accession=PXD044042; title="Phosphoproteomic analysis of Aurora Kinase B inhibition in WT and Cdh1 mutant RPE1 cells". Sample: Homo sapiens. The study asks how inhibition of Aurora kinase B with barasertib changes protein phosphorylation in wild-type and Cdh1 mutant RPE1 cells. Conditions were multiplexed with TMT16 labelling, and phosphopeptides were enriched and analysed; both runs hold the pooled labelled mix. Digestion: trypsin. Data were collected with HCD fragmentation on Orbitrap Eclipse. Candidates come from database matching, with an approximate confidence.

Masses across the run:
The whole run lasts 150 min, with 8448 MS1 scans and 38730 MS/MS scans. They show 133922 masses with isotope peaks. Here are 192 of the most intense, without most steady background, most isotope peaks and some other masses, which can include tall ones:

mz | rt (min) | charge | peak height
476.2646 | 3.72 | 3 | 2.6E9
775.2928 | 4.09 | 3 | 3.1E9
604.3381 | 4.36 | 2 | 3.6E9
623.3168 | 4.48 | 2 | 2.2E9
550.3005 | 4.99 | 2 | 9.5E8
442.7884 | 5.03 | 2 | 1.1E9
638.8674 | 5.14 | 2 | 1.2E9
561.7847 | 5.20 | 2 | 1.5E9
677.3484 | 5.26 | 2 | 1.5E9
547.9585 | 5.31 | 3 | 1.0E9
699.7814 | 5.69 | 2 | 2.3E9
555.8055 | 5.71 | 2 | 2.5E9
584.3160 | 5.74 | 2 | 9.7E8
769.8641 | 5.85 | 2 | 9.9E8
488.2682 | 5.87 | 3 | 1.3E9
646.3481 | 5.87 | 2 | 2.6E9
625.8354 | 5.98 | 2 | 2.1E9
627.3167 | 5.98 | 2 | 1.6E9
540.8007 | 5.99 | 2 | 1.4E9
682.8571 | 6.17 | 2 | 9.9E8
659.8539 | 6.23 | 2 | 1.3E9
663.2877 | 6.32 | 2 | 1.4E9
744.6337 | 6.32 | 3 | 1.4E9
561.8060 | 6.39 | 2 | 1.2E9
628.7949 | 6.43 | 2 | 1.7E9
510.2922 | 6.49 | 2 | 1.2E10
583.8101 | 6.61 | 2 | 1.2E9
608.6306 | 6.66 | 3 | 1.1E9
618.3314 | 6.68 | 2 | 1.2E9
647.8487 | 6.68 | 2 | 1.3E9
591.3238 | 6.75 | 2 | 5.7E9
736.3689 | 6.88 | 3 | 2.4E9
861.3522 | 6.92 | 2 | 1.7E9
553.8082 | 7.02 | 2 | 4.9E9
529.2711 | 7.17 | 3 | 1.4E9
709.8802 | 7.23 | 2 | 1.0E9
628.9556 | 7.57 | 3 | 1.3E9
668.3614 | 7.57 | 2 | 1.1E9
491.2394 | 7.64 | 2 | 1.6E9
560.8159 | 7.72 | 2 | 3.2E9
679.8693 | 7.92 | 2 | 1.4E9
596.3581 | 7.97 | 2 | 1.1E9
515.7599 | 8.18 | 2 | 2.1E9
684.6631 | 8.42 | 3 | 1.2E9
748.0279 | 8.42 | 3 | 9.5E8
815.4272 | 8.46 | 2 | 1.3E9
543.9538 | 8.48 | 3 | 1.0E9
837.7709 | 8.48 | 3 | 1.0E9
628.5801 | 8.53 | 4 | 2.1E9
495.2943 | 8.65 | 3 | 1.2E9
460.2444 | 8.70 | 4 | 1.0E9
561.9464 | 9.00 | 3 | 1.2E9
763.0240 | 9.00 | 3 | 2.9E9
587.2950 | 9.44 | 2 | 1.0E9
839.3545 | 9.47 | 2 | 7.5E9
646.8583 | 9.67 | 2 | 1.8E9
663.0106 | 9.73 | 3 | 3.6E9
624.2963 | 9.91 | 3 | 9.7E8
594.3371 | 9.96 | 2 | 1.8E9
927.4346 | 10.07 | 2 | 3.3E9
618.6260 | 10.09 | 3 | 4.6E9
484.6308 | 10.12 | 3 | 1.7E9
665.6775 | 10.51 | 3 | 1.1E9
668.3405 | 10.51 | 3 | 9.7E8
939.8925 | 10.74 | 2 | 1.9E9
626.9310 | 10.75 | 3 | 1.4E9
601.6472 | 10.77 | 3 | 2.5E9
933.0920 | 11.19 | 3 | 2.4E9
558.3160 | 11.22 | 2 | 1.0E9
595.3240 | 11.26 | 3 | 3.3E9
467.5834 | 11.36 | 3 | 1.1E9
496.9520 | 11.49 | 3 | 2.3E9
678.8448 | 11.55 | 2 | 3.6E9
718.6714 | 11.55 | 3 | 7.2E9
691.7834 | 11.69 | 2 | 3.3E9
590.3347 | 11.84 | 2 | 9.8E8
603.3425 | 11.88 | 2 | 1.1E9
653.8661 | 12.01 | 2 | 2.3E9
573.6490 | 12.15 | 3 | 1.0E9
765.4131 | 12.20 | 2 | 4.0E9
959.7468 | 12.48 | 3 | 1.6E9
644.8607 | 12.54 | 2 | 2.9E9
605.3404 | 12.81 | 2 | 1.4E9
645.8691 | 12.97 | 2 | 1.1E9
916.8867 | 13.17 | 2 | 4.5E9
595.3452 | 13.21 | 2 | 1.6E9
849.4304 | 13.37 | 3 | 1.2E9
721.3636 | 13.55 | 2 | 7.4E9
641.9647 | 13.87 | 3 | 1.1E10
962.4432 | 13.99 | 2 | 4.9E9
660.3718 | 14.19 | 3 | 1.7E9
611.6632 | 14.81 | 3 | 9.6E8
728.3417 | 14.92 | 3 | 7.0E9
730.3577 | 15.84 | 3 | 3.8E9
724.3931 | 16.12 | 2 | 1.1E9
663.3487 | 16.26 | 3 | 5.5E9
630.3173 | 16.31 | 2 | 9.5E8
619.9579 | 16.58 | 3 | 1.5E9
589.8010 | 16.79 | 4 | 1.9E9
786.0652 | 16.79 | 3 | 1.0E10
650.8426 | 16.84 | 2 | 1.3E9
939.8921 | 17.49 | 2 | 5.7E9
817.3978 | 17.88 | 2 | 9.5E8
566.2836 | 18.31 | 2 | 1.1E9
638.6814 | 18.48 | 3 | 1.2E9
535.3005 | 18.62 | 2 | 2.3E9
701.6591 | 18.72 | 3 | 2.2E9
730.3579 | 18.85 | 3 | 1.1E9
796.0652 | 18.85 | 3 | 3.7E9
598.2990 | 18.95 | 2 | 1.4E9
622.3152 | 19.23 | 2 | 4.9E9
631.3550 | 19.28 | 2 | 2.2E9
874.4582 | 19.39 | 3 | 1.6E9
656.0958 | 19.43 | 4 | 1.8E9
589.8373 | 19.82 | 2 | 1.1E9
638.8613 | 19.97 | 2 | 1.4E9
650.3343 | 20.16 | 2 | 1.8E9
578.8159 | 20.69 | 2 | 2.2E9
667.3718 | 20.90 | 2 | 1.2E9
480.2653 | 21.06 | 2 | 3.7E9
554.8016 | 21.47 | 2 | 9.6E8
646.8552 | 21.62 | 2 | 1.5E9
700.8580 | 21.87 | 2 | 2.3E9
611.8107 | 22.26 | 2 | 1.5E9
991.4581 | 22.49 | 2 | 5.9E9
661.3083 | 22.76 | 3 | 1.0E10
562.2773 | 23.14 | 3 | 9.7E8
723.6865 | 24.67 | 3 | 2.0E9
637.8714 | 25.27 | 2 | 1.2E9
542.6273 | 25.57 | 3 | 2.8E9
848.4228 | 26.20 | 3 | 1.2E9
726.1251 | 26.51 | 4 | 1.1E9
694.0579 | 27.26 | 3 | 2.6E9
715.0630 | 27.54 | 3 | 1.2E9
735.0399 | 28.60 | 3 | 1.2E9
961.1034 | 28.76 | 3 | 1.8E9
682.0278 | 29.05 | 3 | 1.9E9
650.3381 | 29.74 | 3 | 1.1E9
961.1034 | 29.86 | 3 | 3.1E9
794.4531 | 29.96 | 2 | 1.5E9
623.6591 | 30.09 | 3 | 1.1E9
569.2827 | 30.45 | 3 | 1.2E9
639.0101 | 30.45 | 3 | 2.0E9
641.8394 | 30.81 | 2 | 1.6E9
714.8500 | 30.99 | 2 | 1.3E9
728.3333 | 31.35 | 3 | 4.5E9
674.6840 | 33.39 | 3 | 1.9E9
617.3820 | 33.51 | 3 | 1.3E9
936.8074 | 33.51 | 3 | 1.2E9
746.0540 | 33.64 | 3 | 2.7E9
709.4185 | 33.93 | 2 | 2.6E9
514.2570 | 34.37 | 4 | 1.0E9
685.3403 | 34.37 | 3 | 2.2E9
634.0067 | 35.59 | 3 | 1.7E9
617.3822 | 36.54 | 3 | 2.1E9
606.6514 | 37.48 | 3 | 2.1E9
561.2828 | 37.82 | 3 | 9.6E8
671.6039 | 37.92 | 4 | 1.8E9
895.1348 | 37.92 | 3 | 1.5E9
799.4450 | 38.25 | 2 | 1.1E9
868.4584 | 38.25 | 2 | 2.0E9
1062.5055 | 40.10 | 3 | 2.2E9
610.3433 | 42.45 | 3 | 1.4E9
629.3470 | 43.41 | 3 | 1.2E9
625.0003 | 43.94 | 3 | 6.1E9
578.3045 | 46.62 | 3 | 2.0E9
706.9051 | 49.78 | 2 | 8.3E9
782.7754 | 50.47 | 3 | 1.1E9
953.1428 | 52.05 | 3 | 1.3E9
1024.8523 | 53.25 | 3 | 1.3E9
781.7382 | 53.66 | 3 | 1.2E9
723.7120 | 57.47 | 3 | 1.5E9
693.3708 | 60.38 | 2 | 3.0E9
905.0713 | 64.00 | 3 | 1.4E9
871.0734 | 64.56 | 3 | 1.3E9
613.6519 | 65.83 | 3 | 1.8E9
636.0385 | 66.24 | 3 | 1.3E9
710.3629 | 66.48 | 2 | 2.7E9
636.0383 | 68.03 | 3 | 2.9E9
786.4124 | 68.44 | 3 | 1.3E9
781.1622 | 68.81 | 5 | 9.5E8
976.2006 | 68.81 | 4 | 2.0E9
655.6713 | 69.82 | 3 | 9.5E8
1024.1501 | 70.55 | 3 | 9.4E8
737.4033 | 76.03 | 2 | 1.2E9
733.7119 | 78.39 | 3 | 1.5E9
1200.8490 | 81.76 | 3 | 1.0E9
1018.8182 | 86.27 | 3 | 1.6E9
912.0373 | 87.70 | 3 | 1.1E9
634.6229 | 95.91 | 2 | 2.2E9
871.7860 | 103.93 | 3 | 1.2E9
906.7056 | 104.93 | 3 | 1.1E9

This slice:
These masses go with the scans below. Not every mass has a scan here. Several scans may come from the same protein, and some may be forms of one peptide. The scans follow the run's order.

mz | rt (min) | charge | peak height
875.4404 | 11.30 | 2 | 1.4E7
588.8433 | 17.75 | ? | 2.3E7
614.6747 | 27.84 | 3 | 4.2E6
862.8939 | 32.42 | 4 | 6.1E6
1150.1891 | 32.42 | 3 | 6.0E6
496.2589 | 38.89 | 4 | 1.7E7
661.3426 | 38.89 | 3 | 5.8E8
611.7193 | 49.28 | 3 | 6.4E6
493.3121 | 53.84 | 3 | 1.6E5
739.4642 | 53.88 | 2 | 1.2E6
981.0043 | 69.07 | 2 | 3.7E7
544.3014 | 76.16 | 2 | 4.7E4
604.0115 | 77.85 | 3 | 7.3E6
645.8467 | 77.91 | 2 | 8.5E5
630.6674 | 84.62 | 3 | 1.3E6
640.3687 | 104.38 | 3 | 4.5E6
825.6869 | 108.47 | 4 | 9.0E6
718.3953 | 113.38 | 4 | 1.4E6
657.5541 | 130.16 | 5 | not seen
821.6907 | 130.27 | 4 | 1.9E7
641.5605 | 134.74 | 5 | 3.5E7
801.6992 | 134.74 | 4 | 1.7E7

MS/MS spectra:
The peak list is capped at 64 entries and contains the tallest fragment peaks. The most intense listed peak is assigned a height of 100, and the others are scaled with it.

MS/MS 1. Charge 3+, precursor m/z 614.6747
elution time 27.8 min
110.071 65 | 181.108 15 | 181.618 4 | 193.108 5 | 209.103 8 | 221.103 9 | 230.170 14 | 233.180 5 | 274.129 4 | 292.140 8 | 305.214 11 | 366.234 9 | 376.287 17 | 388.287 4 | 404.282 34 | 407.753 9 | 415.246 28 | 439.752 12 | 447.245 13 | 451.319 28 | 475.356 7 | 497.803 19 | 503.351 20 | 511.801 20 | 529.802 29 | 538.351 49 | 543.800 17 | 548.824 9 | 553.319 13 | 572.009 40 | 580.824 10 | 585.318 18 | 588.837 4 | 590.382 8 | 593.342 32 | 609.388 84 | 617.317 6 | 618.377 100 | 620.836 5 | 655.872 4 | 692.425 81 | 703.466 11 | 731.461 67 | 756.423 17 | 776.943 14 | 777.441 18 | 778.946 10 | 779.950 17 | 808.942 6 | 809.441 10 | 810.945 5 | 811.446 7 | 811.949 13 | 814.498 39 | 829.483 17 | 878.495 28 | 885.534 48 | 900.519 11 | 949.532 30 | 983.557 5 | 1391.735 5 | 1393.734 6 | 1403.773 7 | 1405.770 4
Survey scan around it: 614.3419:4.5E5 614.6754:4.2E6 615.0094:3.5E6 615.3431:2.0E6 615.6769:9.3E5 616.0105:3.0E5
Plausible peptides:
#1 [+304.2071]-VVDLM[+15.9949]AHM[+15.9949]ASK[+304.2071] (99%)
From: Glyceraldehyde-3-phosphate dehydrogenase (GAPDH, P04406)
Marked peaks: 110.071 Imm-H, 181.108 internal AH-CO, 209.103 internal AH, 305.214 intact tag, 376.287 a1, 404.282 b1, 415.246 y5-CH4SO^2, 447.245 y5^2, 451.319 y1, 475.356 a2, 503.351 b2, 538.351 y2, 543.800 b7^2, 590.382 a3, 593.342 precursor-CH4SO^3, 609.388 y3, 617.317 b8^2, 618.377 b3, 692.425 y4-CH4SO, 703.466 a4, 731.461 b4, 756.423 y4, 814.498 b5-CH4SO, 829.483 y5-CH4SO, 878.495 b5, 885.534 b6-CH4SO, 900.519 y6-CH4SO, 949.532 b6

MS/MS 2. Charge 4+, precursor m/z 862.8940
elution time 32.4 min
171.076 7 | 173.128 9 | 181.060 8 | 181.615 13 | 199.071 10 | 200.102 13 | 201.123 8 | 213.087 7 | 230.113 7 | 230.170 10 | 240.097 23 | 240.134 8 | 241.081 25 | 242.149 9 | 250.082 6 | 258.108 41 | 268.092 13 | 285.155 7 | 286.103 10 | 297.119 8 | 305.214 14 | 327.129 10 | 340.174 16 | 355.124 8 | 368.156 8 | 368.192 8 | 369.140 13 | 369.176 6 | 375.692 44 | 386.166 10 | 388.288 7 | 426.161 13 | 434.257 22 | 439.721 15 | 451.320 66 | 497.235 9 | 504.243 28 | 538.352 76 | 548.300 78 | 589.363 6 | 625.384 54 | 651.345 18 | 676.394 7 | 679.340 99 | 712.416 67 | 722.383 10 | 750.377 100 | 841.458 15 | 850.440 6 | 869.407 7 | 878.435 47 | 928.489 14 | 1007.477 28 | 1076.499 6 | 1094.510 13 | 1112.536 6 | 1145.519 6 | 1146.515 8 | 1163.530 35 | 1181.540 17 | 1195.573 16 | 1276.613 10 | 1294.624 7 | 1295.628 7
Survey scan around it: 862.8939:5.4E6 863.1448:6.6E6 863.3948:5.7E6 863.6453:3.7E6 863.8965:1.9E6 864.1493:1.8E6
Plausible peptides:
#1 [+304.2071]-ENMAQESSIQEQGVTSNTS[+79.9663]DSESSSK[+304.2071] (65%)
#2 [+304.2071]-ENMAQESSIQEQGVTS[+79.9663]NTSDSESSSK[+304.2071] (15%)
#3 [+304.2071]-ENMAQESSIQEQGVT[+79.9663]SNTSDSESSSK[+304.2071] (10%)
#4 [+304.2071]-ENMAQESSIQEQGVTSNT[+79.9663]SDSESSSK[+304.2071] (10%)
The site of the modification is ambiguous.
From: Isoform 2 of Disks large homolog 3 (DLG3, Q92796-2) (or a close relative)
Marked peaks, assuming the first: 173.128 internal SI-CO, 200.102 internal AQ, 201.123 internal SI, 230.113 internal QE-CO, 240.097 internal QE-H2O, 242.149 internal IQ, 258.108 internal QE, 285.155 internal QGV, 305.214 intact tag, 368.156 internal QEQ-H2O, 386.166 internal QEQ, 434.257 b1, 451.320 y1, 538.352 y2, 548.300 b2, 625.384 y3, 651.345 a3, 679.340 b3, 712.416 y4, 722.383 a4, 750.377 b4, 841.458 y5, 850.440 a5, 878.435 b5, 928.489 y6, 1007.477 b6, 1076.499 b7-H2O, 1094.510 b7, 1112.536 y8-H3PO4, 1163.530 b8-H2O, 1181.540 b8, 1276.613 b9-H2O, 1294.624 b9, 1295.628 b9 M+1

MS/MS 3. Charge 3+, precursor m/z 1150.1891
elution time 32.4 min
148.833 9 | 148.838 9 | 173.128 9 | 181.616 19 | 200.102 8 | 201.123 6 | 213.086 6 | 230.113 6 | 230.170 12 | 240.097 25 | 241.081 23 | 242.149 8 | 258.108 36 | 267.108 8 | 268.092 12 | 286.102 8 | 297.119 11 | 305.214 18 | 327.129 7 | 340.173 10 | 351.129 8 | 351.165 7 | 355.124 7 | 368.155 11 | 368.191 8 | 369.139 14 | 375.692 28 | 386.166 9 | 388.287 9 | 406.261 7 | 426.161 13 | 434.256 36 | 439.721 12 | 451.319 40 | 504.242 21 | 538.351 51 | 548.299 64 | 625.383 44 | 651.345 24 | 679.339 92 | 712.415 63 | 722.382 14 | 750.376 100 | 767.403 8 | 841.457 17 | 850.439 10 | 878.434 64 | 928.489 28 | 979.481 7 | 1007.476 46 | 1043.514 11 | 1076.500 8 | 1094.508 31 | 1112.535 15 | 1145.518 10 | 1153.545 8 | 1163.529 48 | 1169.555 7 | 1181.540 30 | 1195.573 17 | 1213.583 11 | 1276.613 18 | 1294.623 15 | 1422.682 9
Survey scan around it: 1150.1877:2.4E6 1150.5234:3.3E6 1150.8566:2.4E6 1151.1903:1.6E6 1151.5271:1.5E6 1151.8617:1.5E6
Plausible peptides:
#1 [+304.2071]-ENMAQESSIQEQGVTSNTS[+79.9663]DSESSSK[+304.2071] (90%)
From: Isoform 2 of Disks large homolog 3 (DLG3, Q92796-2) (or a close relative)
Marked peaks: 173.128 internal SI-CO, 200.102 internal AQ, 201.123 internal SI, 230.113 internal QE-CO, 240.097 internal QE-H2O, 242.149 internal IQ, 258.108 internal QE, 305.214 intact tag, 368.155 internal QEQ-H2O, 386.166 internal QEQ, 406.261 a1, 434.256 b1, 451.319 y1, 538.351 y2, 548.299 b2, 625.383 y3, 651.345 a3, 679.339 b3, 712.415 y4, 722.382 a4, 750.376 b4, 841.457 y5, 850.439 a5, 878.434 b5, 928.489 y6, 979.481 a6, 1007.476 b6, 1043.514 y7, 1076.500 b7-H2O, 1094.508 b7, 1112.535 y8-H3PO4, 1153.545 a8, 1163.529 b8-H2O, 1181.540 b8, 1213.583 y9-H3PO4, 1276.613 b9-H2O, 1294.623 b9, 1422.682 b10

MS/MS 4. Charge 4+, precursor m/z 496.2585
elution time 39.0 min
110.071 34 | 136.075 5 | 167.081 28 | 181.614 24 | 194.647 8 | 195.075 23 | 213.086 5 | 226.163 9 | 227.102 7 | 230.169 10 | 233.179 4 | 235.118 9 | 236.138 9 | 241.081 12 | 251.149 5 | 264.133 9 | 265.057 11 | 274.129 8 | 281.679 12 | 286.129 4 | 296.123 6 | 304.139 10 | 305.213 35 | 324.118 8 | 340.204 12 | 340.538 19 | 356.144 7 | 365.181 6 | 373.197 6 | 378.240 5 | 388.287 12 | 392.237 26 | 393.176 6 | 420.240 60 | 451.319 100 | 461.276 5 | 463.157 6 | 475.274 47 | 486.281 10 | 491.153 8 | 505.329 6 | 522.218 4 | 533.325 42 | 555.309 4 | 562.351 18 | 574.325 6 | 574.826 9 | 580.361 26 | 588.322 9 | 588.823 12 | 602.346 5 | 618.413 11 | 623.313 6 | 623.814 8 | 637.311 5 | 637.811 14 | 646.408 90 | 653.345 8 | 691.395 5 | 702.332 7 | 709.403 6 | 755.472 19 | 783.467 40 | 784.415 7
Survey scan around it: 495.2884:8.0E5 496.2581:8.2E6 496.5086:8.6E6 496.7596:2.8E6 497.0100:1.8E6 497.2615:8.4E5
Plausible peptides:
#1 [+304.2071]-DLLHPS[+79.9663]PEEEK[+304.2071] (99%)
From: Small ribosomal subunit protein eS27 (RPS27, P42677)
Marked peaks: 110.071 Imm-H, 226.163 y1^2, 227.102 internal PE, 235.118 internal HP, 251.149 internal LH, 265.057 internal PS[+79.9663], 281.679 y2-H2O^2, 305.213 intact tag, 356.144 internal PEE, 392.237 b4^2, 420.240 b1, 451.319 y1, 475.274 b6-H3PO4^2, 491.153 internal PS[+79.9663]PE, 505.329 a2, 533.325 b2, 562.351 y2-H2O, 580.361 y2, 588.322 b8-H3PO4^2, 588.823 b8-H3PO4^2 M+1, 618.413 a3, 637.311 b8^2, 646.408 b3, 691.395 y3-H2O, 709.403 y3, 755.472 a4, 783.467 b4

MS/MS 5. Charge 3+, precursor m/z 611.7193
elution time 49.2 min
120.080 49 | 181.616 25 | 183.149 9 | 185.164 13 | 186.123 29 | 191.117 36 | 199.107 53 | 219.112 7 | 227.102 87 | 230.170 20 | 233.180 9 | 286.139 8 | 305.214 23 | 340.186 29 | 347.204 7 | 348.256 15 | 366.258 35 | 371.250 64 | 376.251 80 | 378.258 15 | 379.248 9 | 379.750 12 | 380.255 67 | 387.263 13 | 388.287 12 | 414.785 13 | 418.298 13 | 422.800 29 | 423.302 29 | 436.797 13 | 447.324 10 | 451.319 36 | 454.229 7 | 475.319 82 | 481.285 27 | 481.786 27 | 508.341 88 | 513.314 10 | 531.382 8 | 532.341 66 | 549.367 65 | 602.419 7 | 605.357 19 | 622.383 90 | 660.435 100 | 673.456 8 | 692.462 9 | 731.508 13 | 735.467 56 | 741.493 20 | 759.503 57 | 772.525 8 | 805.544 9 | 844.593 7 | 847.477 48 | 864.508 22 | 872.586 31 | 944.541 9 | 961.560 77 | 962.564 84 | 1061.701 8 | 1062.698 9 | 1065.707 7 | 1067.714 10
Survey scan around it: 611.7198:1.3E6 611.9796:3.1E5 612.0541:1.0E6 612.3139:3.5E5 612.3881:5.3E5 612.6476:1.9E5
Plausible peptides:
#1 AVGK[+304.2071]VIPELNGK[+304.2071] (99%)
From: Glyceraldehyde-3-phosphate dehydrogenase (GAPDH, P04406)
Marked peaks: 199.107 internal PE-CO, 227.102 internal PE, 305.214 intact tag, 340.186 internal IPE, 371.250 b5-H2O^2, 380.255 b5^2, 436.797 b6^2, 451.319 y1, 454.229 internal PELN, 481.285 y6^2, 481.786 y6^2 M+1, 508.341 y2, 605.357 y3-NH3, 622.383 y3, 660.435 b4, 731.508 a5, 735.467 y4, 741.493 b5-H2O, 759.503 b5, 844.593 a6, 847.477 y5-NH3, 864.508 y5, 872.586 b6, 944.541 y6-NH3, 961.560 y6, 962.564 y6 M+1

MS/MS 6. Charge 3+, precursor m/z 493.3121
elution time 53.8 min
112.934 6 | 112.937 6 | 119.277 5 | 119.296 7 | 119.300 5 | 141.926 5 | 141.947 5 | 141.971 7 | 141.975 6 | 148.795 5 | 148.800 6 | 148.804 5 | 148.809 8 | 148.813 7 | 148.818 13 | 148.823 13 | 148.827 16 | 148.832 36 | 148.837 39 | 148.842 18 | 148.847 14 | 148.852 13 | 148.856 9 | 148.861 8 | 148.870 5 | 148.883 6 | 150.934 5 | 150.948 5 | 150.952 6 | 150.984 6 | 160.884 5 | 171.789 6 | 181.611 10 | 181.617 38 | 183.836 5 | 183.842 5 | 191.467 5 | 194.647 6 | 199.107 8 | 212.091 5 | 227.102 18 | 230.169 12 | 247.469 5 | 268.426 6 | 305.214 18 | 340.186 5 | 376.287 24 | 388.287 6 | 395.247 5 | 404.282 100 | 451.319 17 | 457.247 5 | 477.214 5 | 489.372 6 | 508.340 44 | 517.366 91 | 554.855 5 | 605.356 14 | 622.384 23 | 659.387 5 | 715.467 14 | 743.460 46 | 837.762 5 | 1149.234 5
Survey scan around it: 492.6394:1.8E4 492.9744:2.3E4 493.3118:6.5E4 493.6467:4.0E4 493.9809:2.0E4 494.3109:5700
Relative to scan 5, this peptide measures about 355.22 Da lighter. Recurring here: scan 5's y1, y2 and y3. Moved by the same mass: scan 5's b5 to 404.282 (b1 here), b6 to 517.366 (b2 here).
Plausible peptides:
#1 [+304.2071]-VIPELNGK[+304.2071] (99%)
From: Glyceraldehyde-3-phosphate dehydrogenase (GAPDH, P04406)
Marked peaks: 199.107 internal PE-CO, 227.102 internal PE, 305.214 intact tag, 340.186 internal IPE, 376.287 a1, 404.282 b1, 451.319 y1, 489.372 a2, 508.340 y2, 517.366 b2, 605.356 y3-NH3, 622.384 y3, 715.467 a4, 743.460 b4

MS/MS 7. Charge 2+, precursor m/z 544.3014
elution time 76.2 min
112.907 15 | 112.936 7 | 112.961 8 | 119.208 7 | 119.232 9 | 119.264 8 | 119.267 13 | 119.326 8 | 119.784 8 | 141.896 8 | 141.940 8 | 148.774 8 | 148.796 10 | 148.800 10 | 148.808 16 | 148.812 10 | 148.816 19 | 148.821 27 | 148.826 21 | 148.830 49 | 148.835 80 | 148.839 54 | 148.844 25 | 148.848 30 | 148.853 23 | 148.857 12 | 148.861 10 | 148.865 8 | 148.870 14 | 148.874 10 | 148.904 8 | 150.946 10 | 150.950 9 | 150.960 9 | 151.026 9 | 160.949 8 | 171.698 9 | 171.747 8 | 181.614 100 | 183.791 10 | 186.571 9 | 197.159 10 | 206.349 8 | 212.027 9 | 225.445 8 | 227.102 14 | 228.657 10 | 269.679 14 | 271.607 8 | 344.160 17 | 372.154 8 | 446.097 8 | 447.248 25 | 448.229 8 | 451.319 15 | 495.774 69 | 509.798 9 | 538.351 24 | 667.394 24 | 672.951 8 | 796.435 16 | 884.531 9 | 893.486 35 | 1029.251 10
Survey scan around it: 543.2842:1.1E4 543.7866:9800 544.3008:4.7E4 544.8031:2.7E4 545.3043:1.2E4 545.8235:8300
Plausible peptides: unknown

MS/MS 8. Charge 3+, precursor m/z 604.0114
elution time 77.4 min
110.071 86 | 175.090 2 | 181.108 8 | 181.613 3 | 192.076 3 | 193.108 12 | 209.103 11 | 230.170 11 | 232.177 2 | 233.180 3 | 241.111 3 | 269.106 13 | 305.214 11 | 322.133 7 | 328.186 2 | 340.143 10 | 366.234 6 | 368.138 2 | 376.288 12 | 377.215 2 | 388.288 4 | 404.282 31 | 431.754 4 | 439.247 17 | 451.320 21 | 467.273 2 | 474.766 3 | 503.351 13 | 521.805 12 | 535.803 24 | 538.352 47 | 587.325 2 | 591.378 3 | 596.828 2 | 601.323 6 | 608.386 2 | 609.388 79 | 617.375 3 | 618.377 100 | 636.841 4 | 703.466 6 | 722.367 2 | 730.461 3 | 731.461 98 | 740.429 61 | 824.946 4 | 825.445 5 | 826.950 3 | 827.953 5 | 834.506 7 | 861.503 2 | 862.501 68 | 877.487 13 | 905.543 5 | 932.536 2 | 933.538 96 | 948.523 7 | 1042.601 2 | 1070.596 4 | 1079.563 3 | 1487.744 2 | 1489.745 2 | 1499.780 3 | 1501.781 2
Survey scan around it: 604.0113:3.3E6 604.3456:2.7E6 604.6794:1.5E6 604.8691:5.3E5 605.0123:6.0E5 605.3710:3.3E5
Relative to scan 1, the neutral mass is about 31.99 Da lighter. The peaks in common include scan 1's b1, b2, b3, b4, y1, y2 and y3. Shifted by that mass, divided by the ion's charge: scan 1's b8^2 to 601.323.
Plausible peptides:
#1 [+304.2071]-VVDLMAHMASK[+304.2071] (99%)
From: Glyceraldehyde-3-phosphate dehydrogenase (GAPDH, P04406)
Marked peaks: 110.071 Imm-H, 181.108 internal AH-CO, 209.103 internal AH, 241.111 internal HM-CO, 269.106 internal HM, 305.214 intact tag, 328.186 internal VDL, 340.143 internal MAH, 376.288 a1, 404.282 b1, 439.247 y5^2, 451.320 y1, 474.766 y6^2, 503.351 b2, 535.803 b7^2, 538.352 y2, 591.378 y3-H2O, 596.828 y8^2, 601.323 b8^2, 609.388 y3, 618.377 b3, 636.841 b9^2, 703.466 a4, 731.461 b4, 740.429 y4, 834.506 a5, 862.501 b5, 877.487 y5, 905.543 a6, 933.538 b6, 948.523 y6, 1042.601 a7, 1070.596 b7, 1079.563 y7

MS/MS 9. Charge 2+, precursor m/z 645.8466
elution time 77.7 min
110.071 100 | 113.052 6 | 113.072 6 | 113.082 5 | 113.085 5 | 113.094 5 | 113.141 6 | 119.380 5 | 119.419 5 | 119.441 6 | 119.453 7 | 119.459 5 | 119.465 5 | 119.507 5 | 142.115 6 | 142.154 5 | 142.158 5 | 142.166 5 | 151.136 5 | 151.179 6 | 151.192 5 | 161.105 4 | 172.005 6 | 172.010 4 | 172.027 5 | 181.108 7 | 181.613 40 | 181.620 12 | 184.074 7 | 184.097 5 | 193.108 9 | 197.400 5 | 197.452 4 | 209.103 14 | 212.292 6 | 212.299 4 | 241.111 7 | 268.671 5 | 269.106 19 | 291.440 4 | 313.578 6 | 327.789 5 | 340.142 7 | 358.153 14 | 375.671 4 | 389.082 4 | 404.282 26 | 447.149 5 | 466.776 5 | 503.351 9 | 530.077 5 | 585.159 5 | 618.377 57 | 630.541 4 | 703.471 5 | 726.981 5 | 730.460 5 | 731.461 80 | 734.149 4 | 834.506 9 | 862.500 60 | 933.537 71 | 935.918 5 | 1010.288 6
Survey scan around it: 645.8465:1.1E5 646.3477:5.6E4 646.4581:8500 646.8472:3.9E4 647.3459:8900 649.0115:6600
Against scan 8, this peptide measures about 519.33 Da lighter. The peaks in common include scan 8's b1, b2, b3, b4, b5 and b6. Moved by the same mass: scan 8's y5 to 358.153 (y3 here).
Plausible peptides:
#1 [+304.2071]-VVDLMAHMA (98%)
From: Glyceraldehyde-3-phosphate dehydrogenase (GAPDH, P04406)
Marked peaks: 110.071 Imm-H, 181.108 internal AH-CO, 209.103 internal AH, 241.111 internal HM-CO, 269.106 internal HM, 340.142 y3-H2O, 358.153 y3, 404.282 b1, 503.351 b2, 618.377 b3, 731.461 b4, 834.506 a5, 862.500 b5, 933.537 b6

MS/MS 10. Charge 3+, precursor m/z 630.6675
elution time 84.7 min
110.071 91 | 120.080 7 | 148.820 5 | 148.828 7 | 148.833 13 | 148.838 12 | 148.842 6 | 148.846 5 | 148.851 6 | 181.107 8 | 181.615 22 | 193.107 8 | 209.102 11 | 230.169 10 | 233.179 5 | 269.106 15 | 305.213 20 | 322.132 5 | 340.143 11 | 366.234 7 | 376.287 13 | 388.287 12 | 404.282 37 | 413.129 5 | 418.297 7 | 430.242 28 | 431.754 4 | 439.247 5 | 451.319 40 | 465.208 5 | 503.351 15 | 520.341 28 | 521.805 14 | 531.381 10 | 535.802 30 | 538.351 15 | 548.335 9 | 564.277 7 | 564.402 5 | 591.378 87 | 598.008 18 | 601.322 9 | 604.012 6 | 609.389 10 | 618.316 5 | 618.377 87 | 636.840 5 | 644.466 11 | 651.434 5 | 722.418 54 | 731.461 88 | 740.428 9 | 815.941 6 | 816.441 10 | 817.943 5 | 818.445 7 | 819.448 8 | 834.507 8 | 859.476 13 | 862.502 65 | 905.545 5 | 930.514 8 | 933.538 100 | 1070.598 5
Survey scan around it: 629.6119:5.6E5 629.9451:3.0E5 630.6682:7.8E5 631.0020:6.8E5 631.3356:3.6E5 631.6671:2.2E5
Compared with scan 8, the neutral mass is about 79.97 Da heavier. Shared peaks include scan 8's b4, b5, b6, b7, b7^2, b8^2, b9^2 and y1. Shifted by that mass: scan 8's y2 to 618.316.
Plausible peptides:
#1 [+304.2071]-VVDLMAHMAS[+79.9663]K[+304.2071] (99%)
From: Glyceraldehyde-3-phosphate dehydrogenase (GAPDH, P04406)
Marked peaks: 110.071 Imm-H, 181.107 internal AH-CO, 209.102 internal AH, 269.106 internal HM, 305.213 intact tag, 340.143 internal MAH, 376.287 a1, 404.282 b1, 430.242 y5-H3PO4^2, 451.319 y1, 503.351 b2, 520.341 y2-H3PO4, 535.802 b7^2, 591.378 y3-H3PO4, 598.008 precursor-H3PO4^3, 601.322 b8^2, 618.316 y2, 618.377 b3, 636.840 b9^2, 722.418 y4-H3PO4, 731.461 b4, 834.507 a5, 859.476 y5-H3PO4, 862.502 b5, 905.545 a6, 930.514 y6-H3PO4, 933.538 b6, 1070.598 b7

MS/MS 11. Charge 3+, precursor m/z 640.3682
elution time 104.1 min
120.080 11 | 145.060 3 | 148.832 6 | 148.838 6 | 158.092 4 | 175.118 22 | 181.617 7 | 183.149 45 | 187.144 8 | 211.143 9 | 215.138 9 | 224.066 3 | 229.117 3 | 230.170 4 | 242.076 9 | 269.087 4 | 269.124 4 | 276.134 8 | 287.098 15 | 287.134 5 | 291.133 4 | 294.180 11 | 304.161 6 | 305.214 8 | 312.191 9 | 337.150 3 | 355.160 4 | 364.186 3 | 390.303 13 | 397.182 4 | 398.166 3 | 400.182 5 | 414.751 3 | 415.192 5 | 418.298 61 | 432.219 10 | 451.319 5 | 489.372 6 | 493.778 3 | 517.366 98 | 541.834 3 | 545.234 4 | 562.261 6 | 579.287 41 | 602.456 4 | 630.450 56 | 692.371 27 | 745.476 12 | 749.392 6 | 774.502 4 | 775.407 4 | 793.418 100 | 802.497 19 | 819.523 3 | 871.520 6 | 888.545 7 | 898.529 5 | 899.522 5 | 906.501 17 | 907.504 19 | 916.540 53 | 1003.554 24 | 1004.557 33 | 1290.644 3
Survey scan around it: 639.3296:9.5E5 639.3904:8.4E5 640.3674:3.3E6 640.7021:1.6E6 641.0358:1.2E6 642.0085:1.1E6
Plausible peptides:
#1 [+304.2071]-LVIN[+0.9840]GNPITIFQER (99%)
From: Glyceraldehyde-3-phosphate dehydrogenase (GAPDH, P04406)
Marked peaks: 120.080 Imm-F, 158.092 y1-NH3, 175.118 y1, 183.149 internal PI-CO, 187.144 internal IT-CO, 211.143 internal PI, 215.138 internal IT, 229.117 internal IN[+0.9840], 269.124 internal GNP, 276.134 internal FQ, 287.098 internal N[+0.9840]GN, 287.134 y2-NH3, 294.180 internal PIT-H2O, 304.161 y2, 305.214 intact tag, 312.191 internal PIT, 390.303 a1, 400.182 internal IN[+0.9840]GN, 415.192 y3-NH3, 418.298 b1, 432.219 y3, 489.372 a2, 517.366 b2, 562.261 y4-NH3, 579.287 y4, 602.456 a3, 630.450 b3, 692.371 y5, 745.476 b4, 774.502 a5, 775.407 y6-H2O, 793.418 y6, 802.497 b5, 888.545 a6, 898.529 b6-H2O, 906.501 y7, 907.504 y7 M+1, 916.540 b6, 1003.554 y8

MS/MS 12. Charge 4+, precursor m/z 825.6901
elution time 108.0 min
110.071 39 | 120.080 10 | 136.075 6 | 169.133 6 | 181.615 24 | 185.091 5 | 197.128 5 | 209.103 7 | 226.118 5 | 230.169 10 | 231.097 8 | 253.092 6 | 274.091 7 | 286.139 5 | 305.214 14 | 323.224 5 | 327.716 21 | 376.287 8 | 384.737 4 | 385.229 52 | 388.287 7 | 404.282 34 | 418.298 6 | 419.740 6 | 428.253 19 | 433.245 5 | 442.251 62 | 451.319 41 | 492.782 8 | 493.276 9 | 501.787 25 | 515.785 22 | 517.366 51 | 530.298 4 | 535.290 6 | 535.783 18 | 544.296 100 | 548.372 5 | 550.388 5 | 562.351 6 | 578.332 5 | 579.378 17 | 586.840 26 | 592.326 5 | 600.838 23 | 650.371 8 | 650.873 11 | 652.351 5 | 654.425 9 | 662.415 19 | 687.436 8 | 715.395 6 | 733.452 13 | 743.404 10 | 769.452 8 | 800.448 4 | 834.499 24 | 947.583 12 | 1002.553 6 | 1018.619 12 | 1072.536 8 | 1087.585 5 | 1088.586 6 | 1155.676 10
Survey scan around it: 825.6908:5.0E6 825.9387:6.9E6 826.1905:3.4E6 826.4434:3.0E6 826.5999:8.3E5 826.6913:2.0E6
Plausible peptides:
#1 [+304.2071]-VIHDNFGIVEGLM[+15.9949]TTVHAITAT[+79.9663]QK[+304.2071] (98%)
From: Glyceraldehyde-3-phosphate dehydrogenase (GAPDH, P04406)
Marked peaks: 110.071 Imm-H, 120.080 Imm-F, 209.103 internal HA, 253.092 internal HD, 286.139 internal VEG, 305.214 intact tag, 327.716 b3^2, 376.287 a1, 385.229 b4^2, 404.282 b1, 433.245 b5-H2O^2, 442.251 b5^2, 451.319 y1, 515.785 b6^2, 517.366 b2, 535.290 b7-H2O^2, 535.783 b7-NH3^2, 544.296 b7^2, 562.351 y2-NH3, 579.378 y2, 592.326 b8-NH3^2, 600.838 b8^2, 650.371 b9^2, 650.873 b9^2 M+1, 654.425 b3, 662.415 y3-H3PO4, 733.452 y4-H3PO4, 743.404 b11^2, 769.452 b4, 834.499 y5-H3PO4, 947.583 y6-H3PO4, 1018.619 y7-H3PO4, 1087.585 b7, 1088.586 b7 M+1, 1155.676 y8-H3PO4

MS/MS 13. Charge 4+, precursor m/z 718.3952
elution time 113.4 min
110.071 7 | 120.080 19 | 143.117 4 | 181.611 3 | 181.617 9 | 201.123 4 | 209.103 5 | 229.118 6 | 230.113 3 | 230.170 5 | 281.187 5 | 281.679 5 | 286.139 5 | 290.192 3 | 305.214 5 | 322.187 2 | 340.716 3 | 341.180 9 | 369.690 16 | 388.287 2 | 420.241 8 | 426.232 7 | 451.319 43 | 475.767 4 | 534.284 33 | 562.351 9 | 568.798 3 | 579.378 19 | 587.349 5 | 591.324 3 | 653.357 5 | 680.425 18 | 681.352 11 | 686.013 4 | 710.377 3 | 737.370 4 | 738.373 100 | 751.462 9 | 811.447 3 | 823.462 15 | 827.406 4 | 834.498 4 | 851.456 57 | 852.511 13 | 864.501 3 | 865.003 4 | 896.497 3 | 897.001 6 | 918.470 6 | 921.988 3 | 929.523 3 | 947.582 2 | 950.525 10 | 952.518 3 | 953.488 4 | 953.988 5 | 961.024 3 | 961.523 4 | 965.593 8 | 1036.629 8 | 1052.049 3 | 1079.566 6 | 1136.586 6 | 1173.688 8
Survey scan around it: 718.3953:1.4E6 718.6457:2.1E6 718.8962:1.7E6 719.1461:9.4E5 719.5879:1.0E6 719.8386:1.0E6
Plausible peptides:
#1 [+304.2071]-DNFGIVEGLM[+15.9949]TTVHAITATQK[+304.2071] (99%)
From: Glyceraldehyde-3-phosphate dehydrogenase (GAPDH, P04406)
Marked peaks: 110.071 Imm-H, 120.080 Imm-F, 201.123 internal TV, 209.103 internal HA, 229.118 internal VE, 230.113 internal TQ, 281.679 y2-NH3^2, 286.139 internal VEG, 290.192 y2^2, 305.214 intact tag, 322.187 internal HAI, 340.716 y3^2, 420.241 b1, 451.319 y1, 534.284 b2, 562.351 y2-NH3, 579.378 y2, 587.349 y8^2, 653.357 a3, 680.425 y3, 681.352 b3, 710.377 a4, 738.373 b4, 751.462 y4, 811.447 y12^2, 823.462 a5, 834.498 y5-H2O, 851.456 b5, 852.511 y5, 864.501 y14-CH4SO^2, 865.003 y14-CH4SO^2 M+1, 896.497 y14^2, 897.001 y14^2 M+1, 947.582 y6-H2O, 950.525 b6, 953.488 b15^2, 953.988 b15^2 M+1, 961.024 y15^2, 961.523 y15^2 M+1, 965.593 y6, 1036.629 y7, 1052.049 b17-NH3^2, 1079.566 b7, 1136.586 b8, 1173.688 y8

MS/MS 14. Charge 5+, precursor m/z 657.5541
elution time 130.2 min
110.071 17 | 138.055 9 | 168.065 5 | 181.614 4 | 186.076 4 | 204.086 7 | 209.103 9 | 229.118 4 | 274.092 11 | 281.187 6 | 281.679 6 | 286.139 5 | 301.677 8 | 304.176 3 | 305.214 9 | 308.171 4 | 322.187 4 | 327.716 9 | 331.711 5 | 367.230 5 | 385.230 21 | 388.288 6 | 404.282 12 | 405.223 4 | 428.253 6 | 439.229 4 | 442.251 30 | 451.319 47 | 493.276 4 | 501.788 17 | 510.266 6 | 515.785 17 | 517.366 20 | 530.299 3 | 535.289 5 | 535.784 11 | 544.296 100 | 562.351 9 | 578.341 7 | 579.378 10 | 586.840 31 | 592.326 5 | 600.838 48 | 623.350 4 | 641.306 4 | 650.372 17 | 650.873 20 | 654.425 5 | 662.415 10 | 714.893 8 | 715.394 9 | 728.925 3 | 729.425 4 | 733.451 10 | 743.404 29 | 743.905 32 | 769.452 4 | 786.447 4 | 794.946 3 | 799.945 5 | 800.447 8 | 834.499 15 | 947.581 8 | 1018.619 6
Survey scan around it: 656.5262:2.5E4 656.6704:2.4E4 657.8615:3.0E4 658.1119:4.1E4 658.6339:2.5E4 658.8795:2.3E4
Against scan 12, the neutral mass is about 16.00 Da lighter. The peaks in common include scan 12's b5^2, b6^2, b7^2, b8^2, b9^2, b11^2, y1 and y2.
Plausible peptides:
#1 [+304.2071]-VIHDNFGIVEGLMTTVHAITAT[+79.9663]QK[+304.2071] (98%)
From: Glyceraldehyde-3-phosphate dehydrogenase (GAPDH, P04406)
Marked peaks: 110.071 Imm-H, 209.103 internal HA, 229.118 internal VE, 281.679 y2-NH3^2, 286.139 internal VEG, 305.214 intact tag, 308.171 internal VHA, 322.187 internal HAI, 327.716 b3^2, 331.711 y3-H3PO4^2, 367.230 y4-H3PO4^2, 385.230 b4^2, 404.282 b1, 439.229 internal TTVH, 442.251 b5^2, 451.319 y1, 515.785 b6^2, 517.366 b2, 535.289 b7-H2O^2, 535.784 b7-NH3^2, 544.296 b7^2, 562.351 y2-NH3, 578.341 y8-H3PO4^2, 579.378 y2, 592.326 b8-NH3^2, 600.838 b8^2, 650.372 b9^2, 650.873 b9^2 M+1, 654.425 b3, 662.415 y3-H3PO4, 714.893 b10^2, 715.394 b10^2 M+1, 728.925 y11-H3PO4^2, 729.425 y11-H3PO4^2 M+1, 733.451 y4-H3PO4, 743.404 b11^2, 743.905 b11^2 M+1, 769.452 b4, 799.945 b12^2, 800.447 b12^2 M+1, 834.499 y5-H3PO4, 947.581 y6-H3PO4, 1018.619 y7-H3PO4

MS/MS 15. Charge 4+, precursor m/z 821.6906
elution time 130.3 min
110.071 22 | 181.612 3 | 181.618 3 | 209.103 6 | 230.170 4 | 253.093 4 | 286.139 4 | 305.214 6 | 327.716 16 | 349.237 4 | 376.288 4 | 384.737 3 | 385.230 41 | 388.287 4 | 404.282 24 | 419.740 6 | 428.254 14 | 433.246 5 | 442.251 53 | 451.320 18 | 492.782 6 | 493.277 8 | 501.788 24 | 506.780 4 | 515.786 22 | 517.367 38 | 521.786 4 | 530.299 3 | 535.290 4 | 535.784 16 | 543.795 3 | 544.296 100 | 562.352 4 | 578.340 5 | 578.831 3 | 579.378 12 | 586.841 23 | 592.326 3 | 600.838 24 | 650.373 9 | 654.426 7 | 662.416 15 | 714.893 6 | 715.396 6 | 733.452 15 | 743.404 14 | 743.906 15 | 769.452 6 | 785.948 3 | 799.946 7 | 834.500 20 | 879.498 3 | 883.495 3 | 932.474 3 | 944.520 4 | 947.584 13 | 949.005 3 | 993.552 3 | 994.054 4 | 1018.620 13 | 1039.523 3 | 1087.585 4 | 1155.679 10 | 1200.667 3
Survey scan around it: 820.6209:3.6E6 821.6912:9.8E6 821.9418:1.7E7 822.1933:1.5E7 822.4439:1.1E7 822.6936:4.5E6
Same neutral mass as scan 14, in a different charge state and at about the same time. Recurring here: that scan's b7^2, b8^2, b9^2, b10^2, b11^2, b12^2, y1 and y2.
Plausible peptides:
#1 [+304.2071]-VIHDNFGIVEGLMTTVHAITAT[+79.9663]QK[+304.2071] (99%)
From: Glyceraldehyde-3-phosphate dehydrogenase (GAPDH, P04406)
Marked peaks: 110.071 Imm-H, 209.103 internal HA, 253.093 internal HD, 286.139 internal VEG, 305.214 intact tag, 327.716 b3^2, 376.288 a1, 385.230 b4^2, 404.282 b1, 433.246 b5-H2O^2, 442.251 b5^2, 451.320 y1, 506.780 b6-H2O^2, 515.786 b6^2, 517.367 b2, 535.290 b7-H2O^2, 535.784 b7-NH3^2, 544.296 b7^2, 562.352 y2-NH3, 578.340 y8-H3PO4^2, 579.378 y2, 592.326 b8-NH3^2, 600.838 b8^2, 650.373 b9^2, 654.426 b3, 662.416 y3-H3PO4, 714.893 b10^2, 715.396 b10^2 M+1, 733.452 y4-H3PO4, 743.404 b11^2, 743.906 b11^2 M+1, 769.452 b4, 799.946 b12^2, 834.500 y5-H3PO4, 879.498 y14-H3PO4^2, 883.495 b5, 932.474 y5, 947.584 y6-H3PO4, 993.552 y16-H3PO4^2, 994.054 y16-H3PO4^2 M+1, 1018.620 y7-H3PO4, 1087.585 b7, 1155.679 y8-H3PO4, 1200.667 b8

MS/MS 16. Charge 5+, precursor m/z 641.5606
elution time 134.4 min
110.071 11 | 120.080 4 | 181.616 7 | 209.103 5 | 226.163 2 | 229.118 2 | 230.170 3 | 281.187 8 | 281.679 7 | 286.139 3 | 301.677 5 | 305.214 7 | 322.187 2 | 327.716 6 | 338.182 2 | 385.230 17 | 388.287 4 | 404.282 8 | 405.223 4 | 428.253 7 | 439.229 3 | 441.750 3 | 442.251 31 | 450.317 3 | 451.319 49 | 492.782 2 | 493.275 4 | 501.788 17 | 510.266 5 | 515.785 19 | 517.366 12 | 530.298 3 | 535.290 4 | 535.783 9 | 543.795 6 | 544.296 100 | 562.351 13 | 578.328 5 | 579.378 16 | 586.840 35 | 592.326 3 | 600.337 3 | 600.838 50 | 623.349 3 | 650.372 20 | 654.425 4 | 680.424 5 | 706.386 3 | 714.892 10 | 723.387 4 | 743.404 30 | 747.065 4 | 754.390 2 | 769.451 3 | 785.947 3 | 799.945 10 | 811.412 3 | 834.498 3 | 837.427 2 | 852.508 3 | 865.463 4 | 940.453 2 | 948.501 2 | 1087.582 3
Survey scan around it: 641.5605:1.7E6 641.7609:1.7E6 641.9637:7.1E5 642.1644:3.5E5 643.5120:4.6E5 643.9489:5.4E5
Against scan 15, this peptide measures about 79.97 Da lighter. Recurring here: scan 15's b7^2, b8^2, b9^2, b10^2, b11^2, b12^2, y1 and y2. Moved by the same mass: that scan's y5 to 852.508.
Plausible peptides:
#1 [+304.2071]-VIHDNFGIVEGLMTTVHAITATQK[+304.2071] (99%)
From: Glyceraldehyde-3-phosphate dehydrogenase (GAPDH, P04406)
Marked peaks: 110.071 Imm-H, 120.080 Imm-F, 209.103 internal HA, 226.163 y1^2, 229.118 internal VE, 281.679 y2-NH3^2, 286.139 internal VEG, 305.214 intact tag, 322.187 internal HAI, 327.716 b3^2, 338.182 internal TVH, 385.230 b4^2, 404.282 b1, 439.229 internal TTVH, 442.251 b5^2, 451.319 y1, 515.785 b6^2, 517.366 b2, 535.290 b7-H2O^2, 535.783 b7-NH3^2, 544.296 b7^2, 562.351 y2-NH3, 579.378 y2, 592.326 b8-NH3^2, 600.838 b8^2, 650.372 b9^2, 654.425 b3, 680.424 y3, 706.386 b10-NH3^2, 714.892 b10^2, 723.387 b17^3, 743.404 b11^2, 747.065 b18^3, 769.451 b4, 799.945 b12^2, 834.498 y5-H2O, 852.508 y5, 865.463 b13^2, 1087.582 b7

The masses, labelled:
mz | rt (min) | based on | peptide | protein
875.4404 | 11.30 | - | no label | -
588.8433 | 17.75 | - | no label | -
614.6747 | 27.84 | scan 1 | [+304.2071]-VVDLM[+15.9949]AHM[+15.9949]ASK[+304.2071] | GAPDH
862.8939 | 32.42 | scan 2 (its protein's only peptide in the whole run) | [+304.2071]-ENMAQESSIQEQGVTSNTS[+79.9663]DSESSSK[+304.2071] (site uncertain) | DLG3 (or a close relative) (rests on one peptide)
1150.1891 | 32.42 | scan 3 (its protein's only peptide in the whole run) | [+304.2071]-ENMAQESSIQEQGVTSNTS[+79.9663]DSESSSK[+304.2071] | DLG3 (or a close relative) (rests on one peptide)
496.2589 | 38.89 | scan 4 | [+304.2071]-DLLHPS[+79.9663]PEEEK[+304.2071] | RPS27
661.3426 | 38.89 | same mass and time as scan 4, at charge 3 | [+304.2071]-DLLHPS[+79.9663]PEEEK[+304.2071] | RPS27
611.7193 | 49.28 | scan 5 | AVGK[+304.2071]VIPELNGK[+304.2071] | GAPDH
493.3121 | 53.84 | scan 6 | [+304.2071]-VIPELNGK[+304.2071] | GAPDH
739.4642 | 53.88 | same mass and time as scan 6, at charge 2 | [+304.2071]-VIPELNGK[+304.2071] | GAPDH
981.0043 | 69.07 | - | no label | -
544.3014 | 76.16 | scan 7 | no label | -
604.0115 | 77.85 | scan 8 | [+304.2071]-VVDLMAHMASK[+304.2071] | GAPDH
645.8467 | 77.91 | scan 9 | [+304.2071]-VVDLMAHMA | GAPDH
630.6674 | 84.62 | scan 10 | [+304.2071]-VVDLMAHMAS[+79.9663]K[+304.2071] | GAPDH
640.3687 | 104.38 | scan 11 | [+304.2071]-LVIN[+0.9840]GNPITIFQER | GAPDH
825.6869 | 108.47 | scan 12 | [+304.2071]-VIHDNFGIVEGLM[+15.9949]TTVHAITAT[+79.9663]QK[+304.2071] | GAPDH
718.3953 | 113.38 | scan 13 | [+304.2071]-DNFGIVEGLM[+15.9949]TTVHAITATQK[+304.2071] | GAPDH
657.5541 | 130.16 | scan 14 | [+304.2071]-VIHDNFGIVEGLMTTVHAITAT[+79.9663]QK[+304.2071] | GAPDH
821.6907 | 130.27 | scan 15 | [+304.2071]-VIHDNFGIVEGLMTTVHAITAT[+79.9663]QK[+304.2071] | GAPDH
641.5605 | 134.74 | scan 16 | [+304.2071]-VIHDNFGIVEGLMTTVHAITATQK[+304.2071] | GAPDH
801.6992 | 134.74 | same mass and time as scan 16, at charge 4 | [+304.2071]-VIHDNFGIVEGLMTTVHAITATQK[+304.2071] | GAPDH

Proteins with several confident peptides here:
- Scans 1, 5, 6, 8, 9, 10, 11, 12, 13, 14, 15 and 16: 7 peptides of Glyceraldehyde-3-phosphate dehydrogenase (GAPDH, P04406). These scans cover residues 67-80, 163-186, 216-227 and 324-334 of its 335 residues.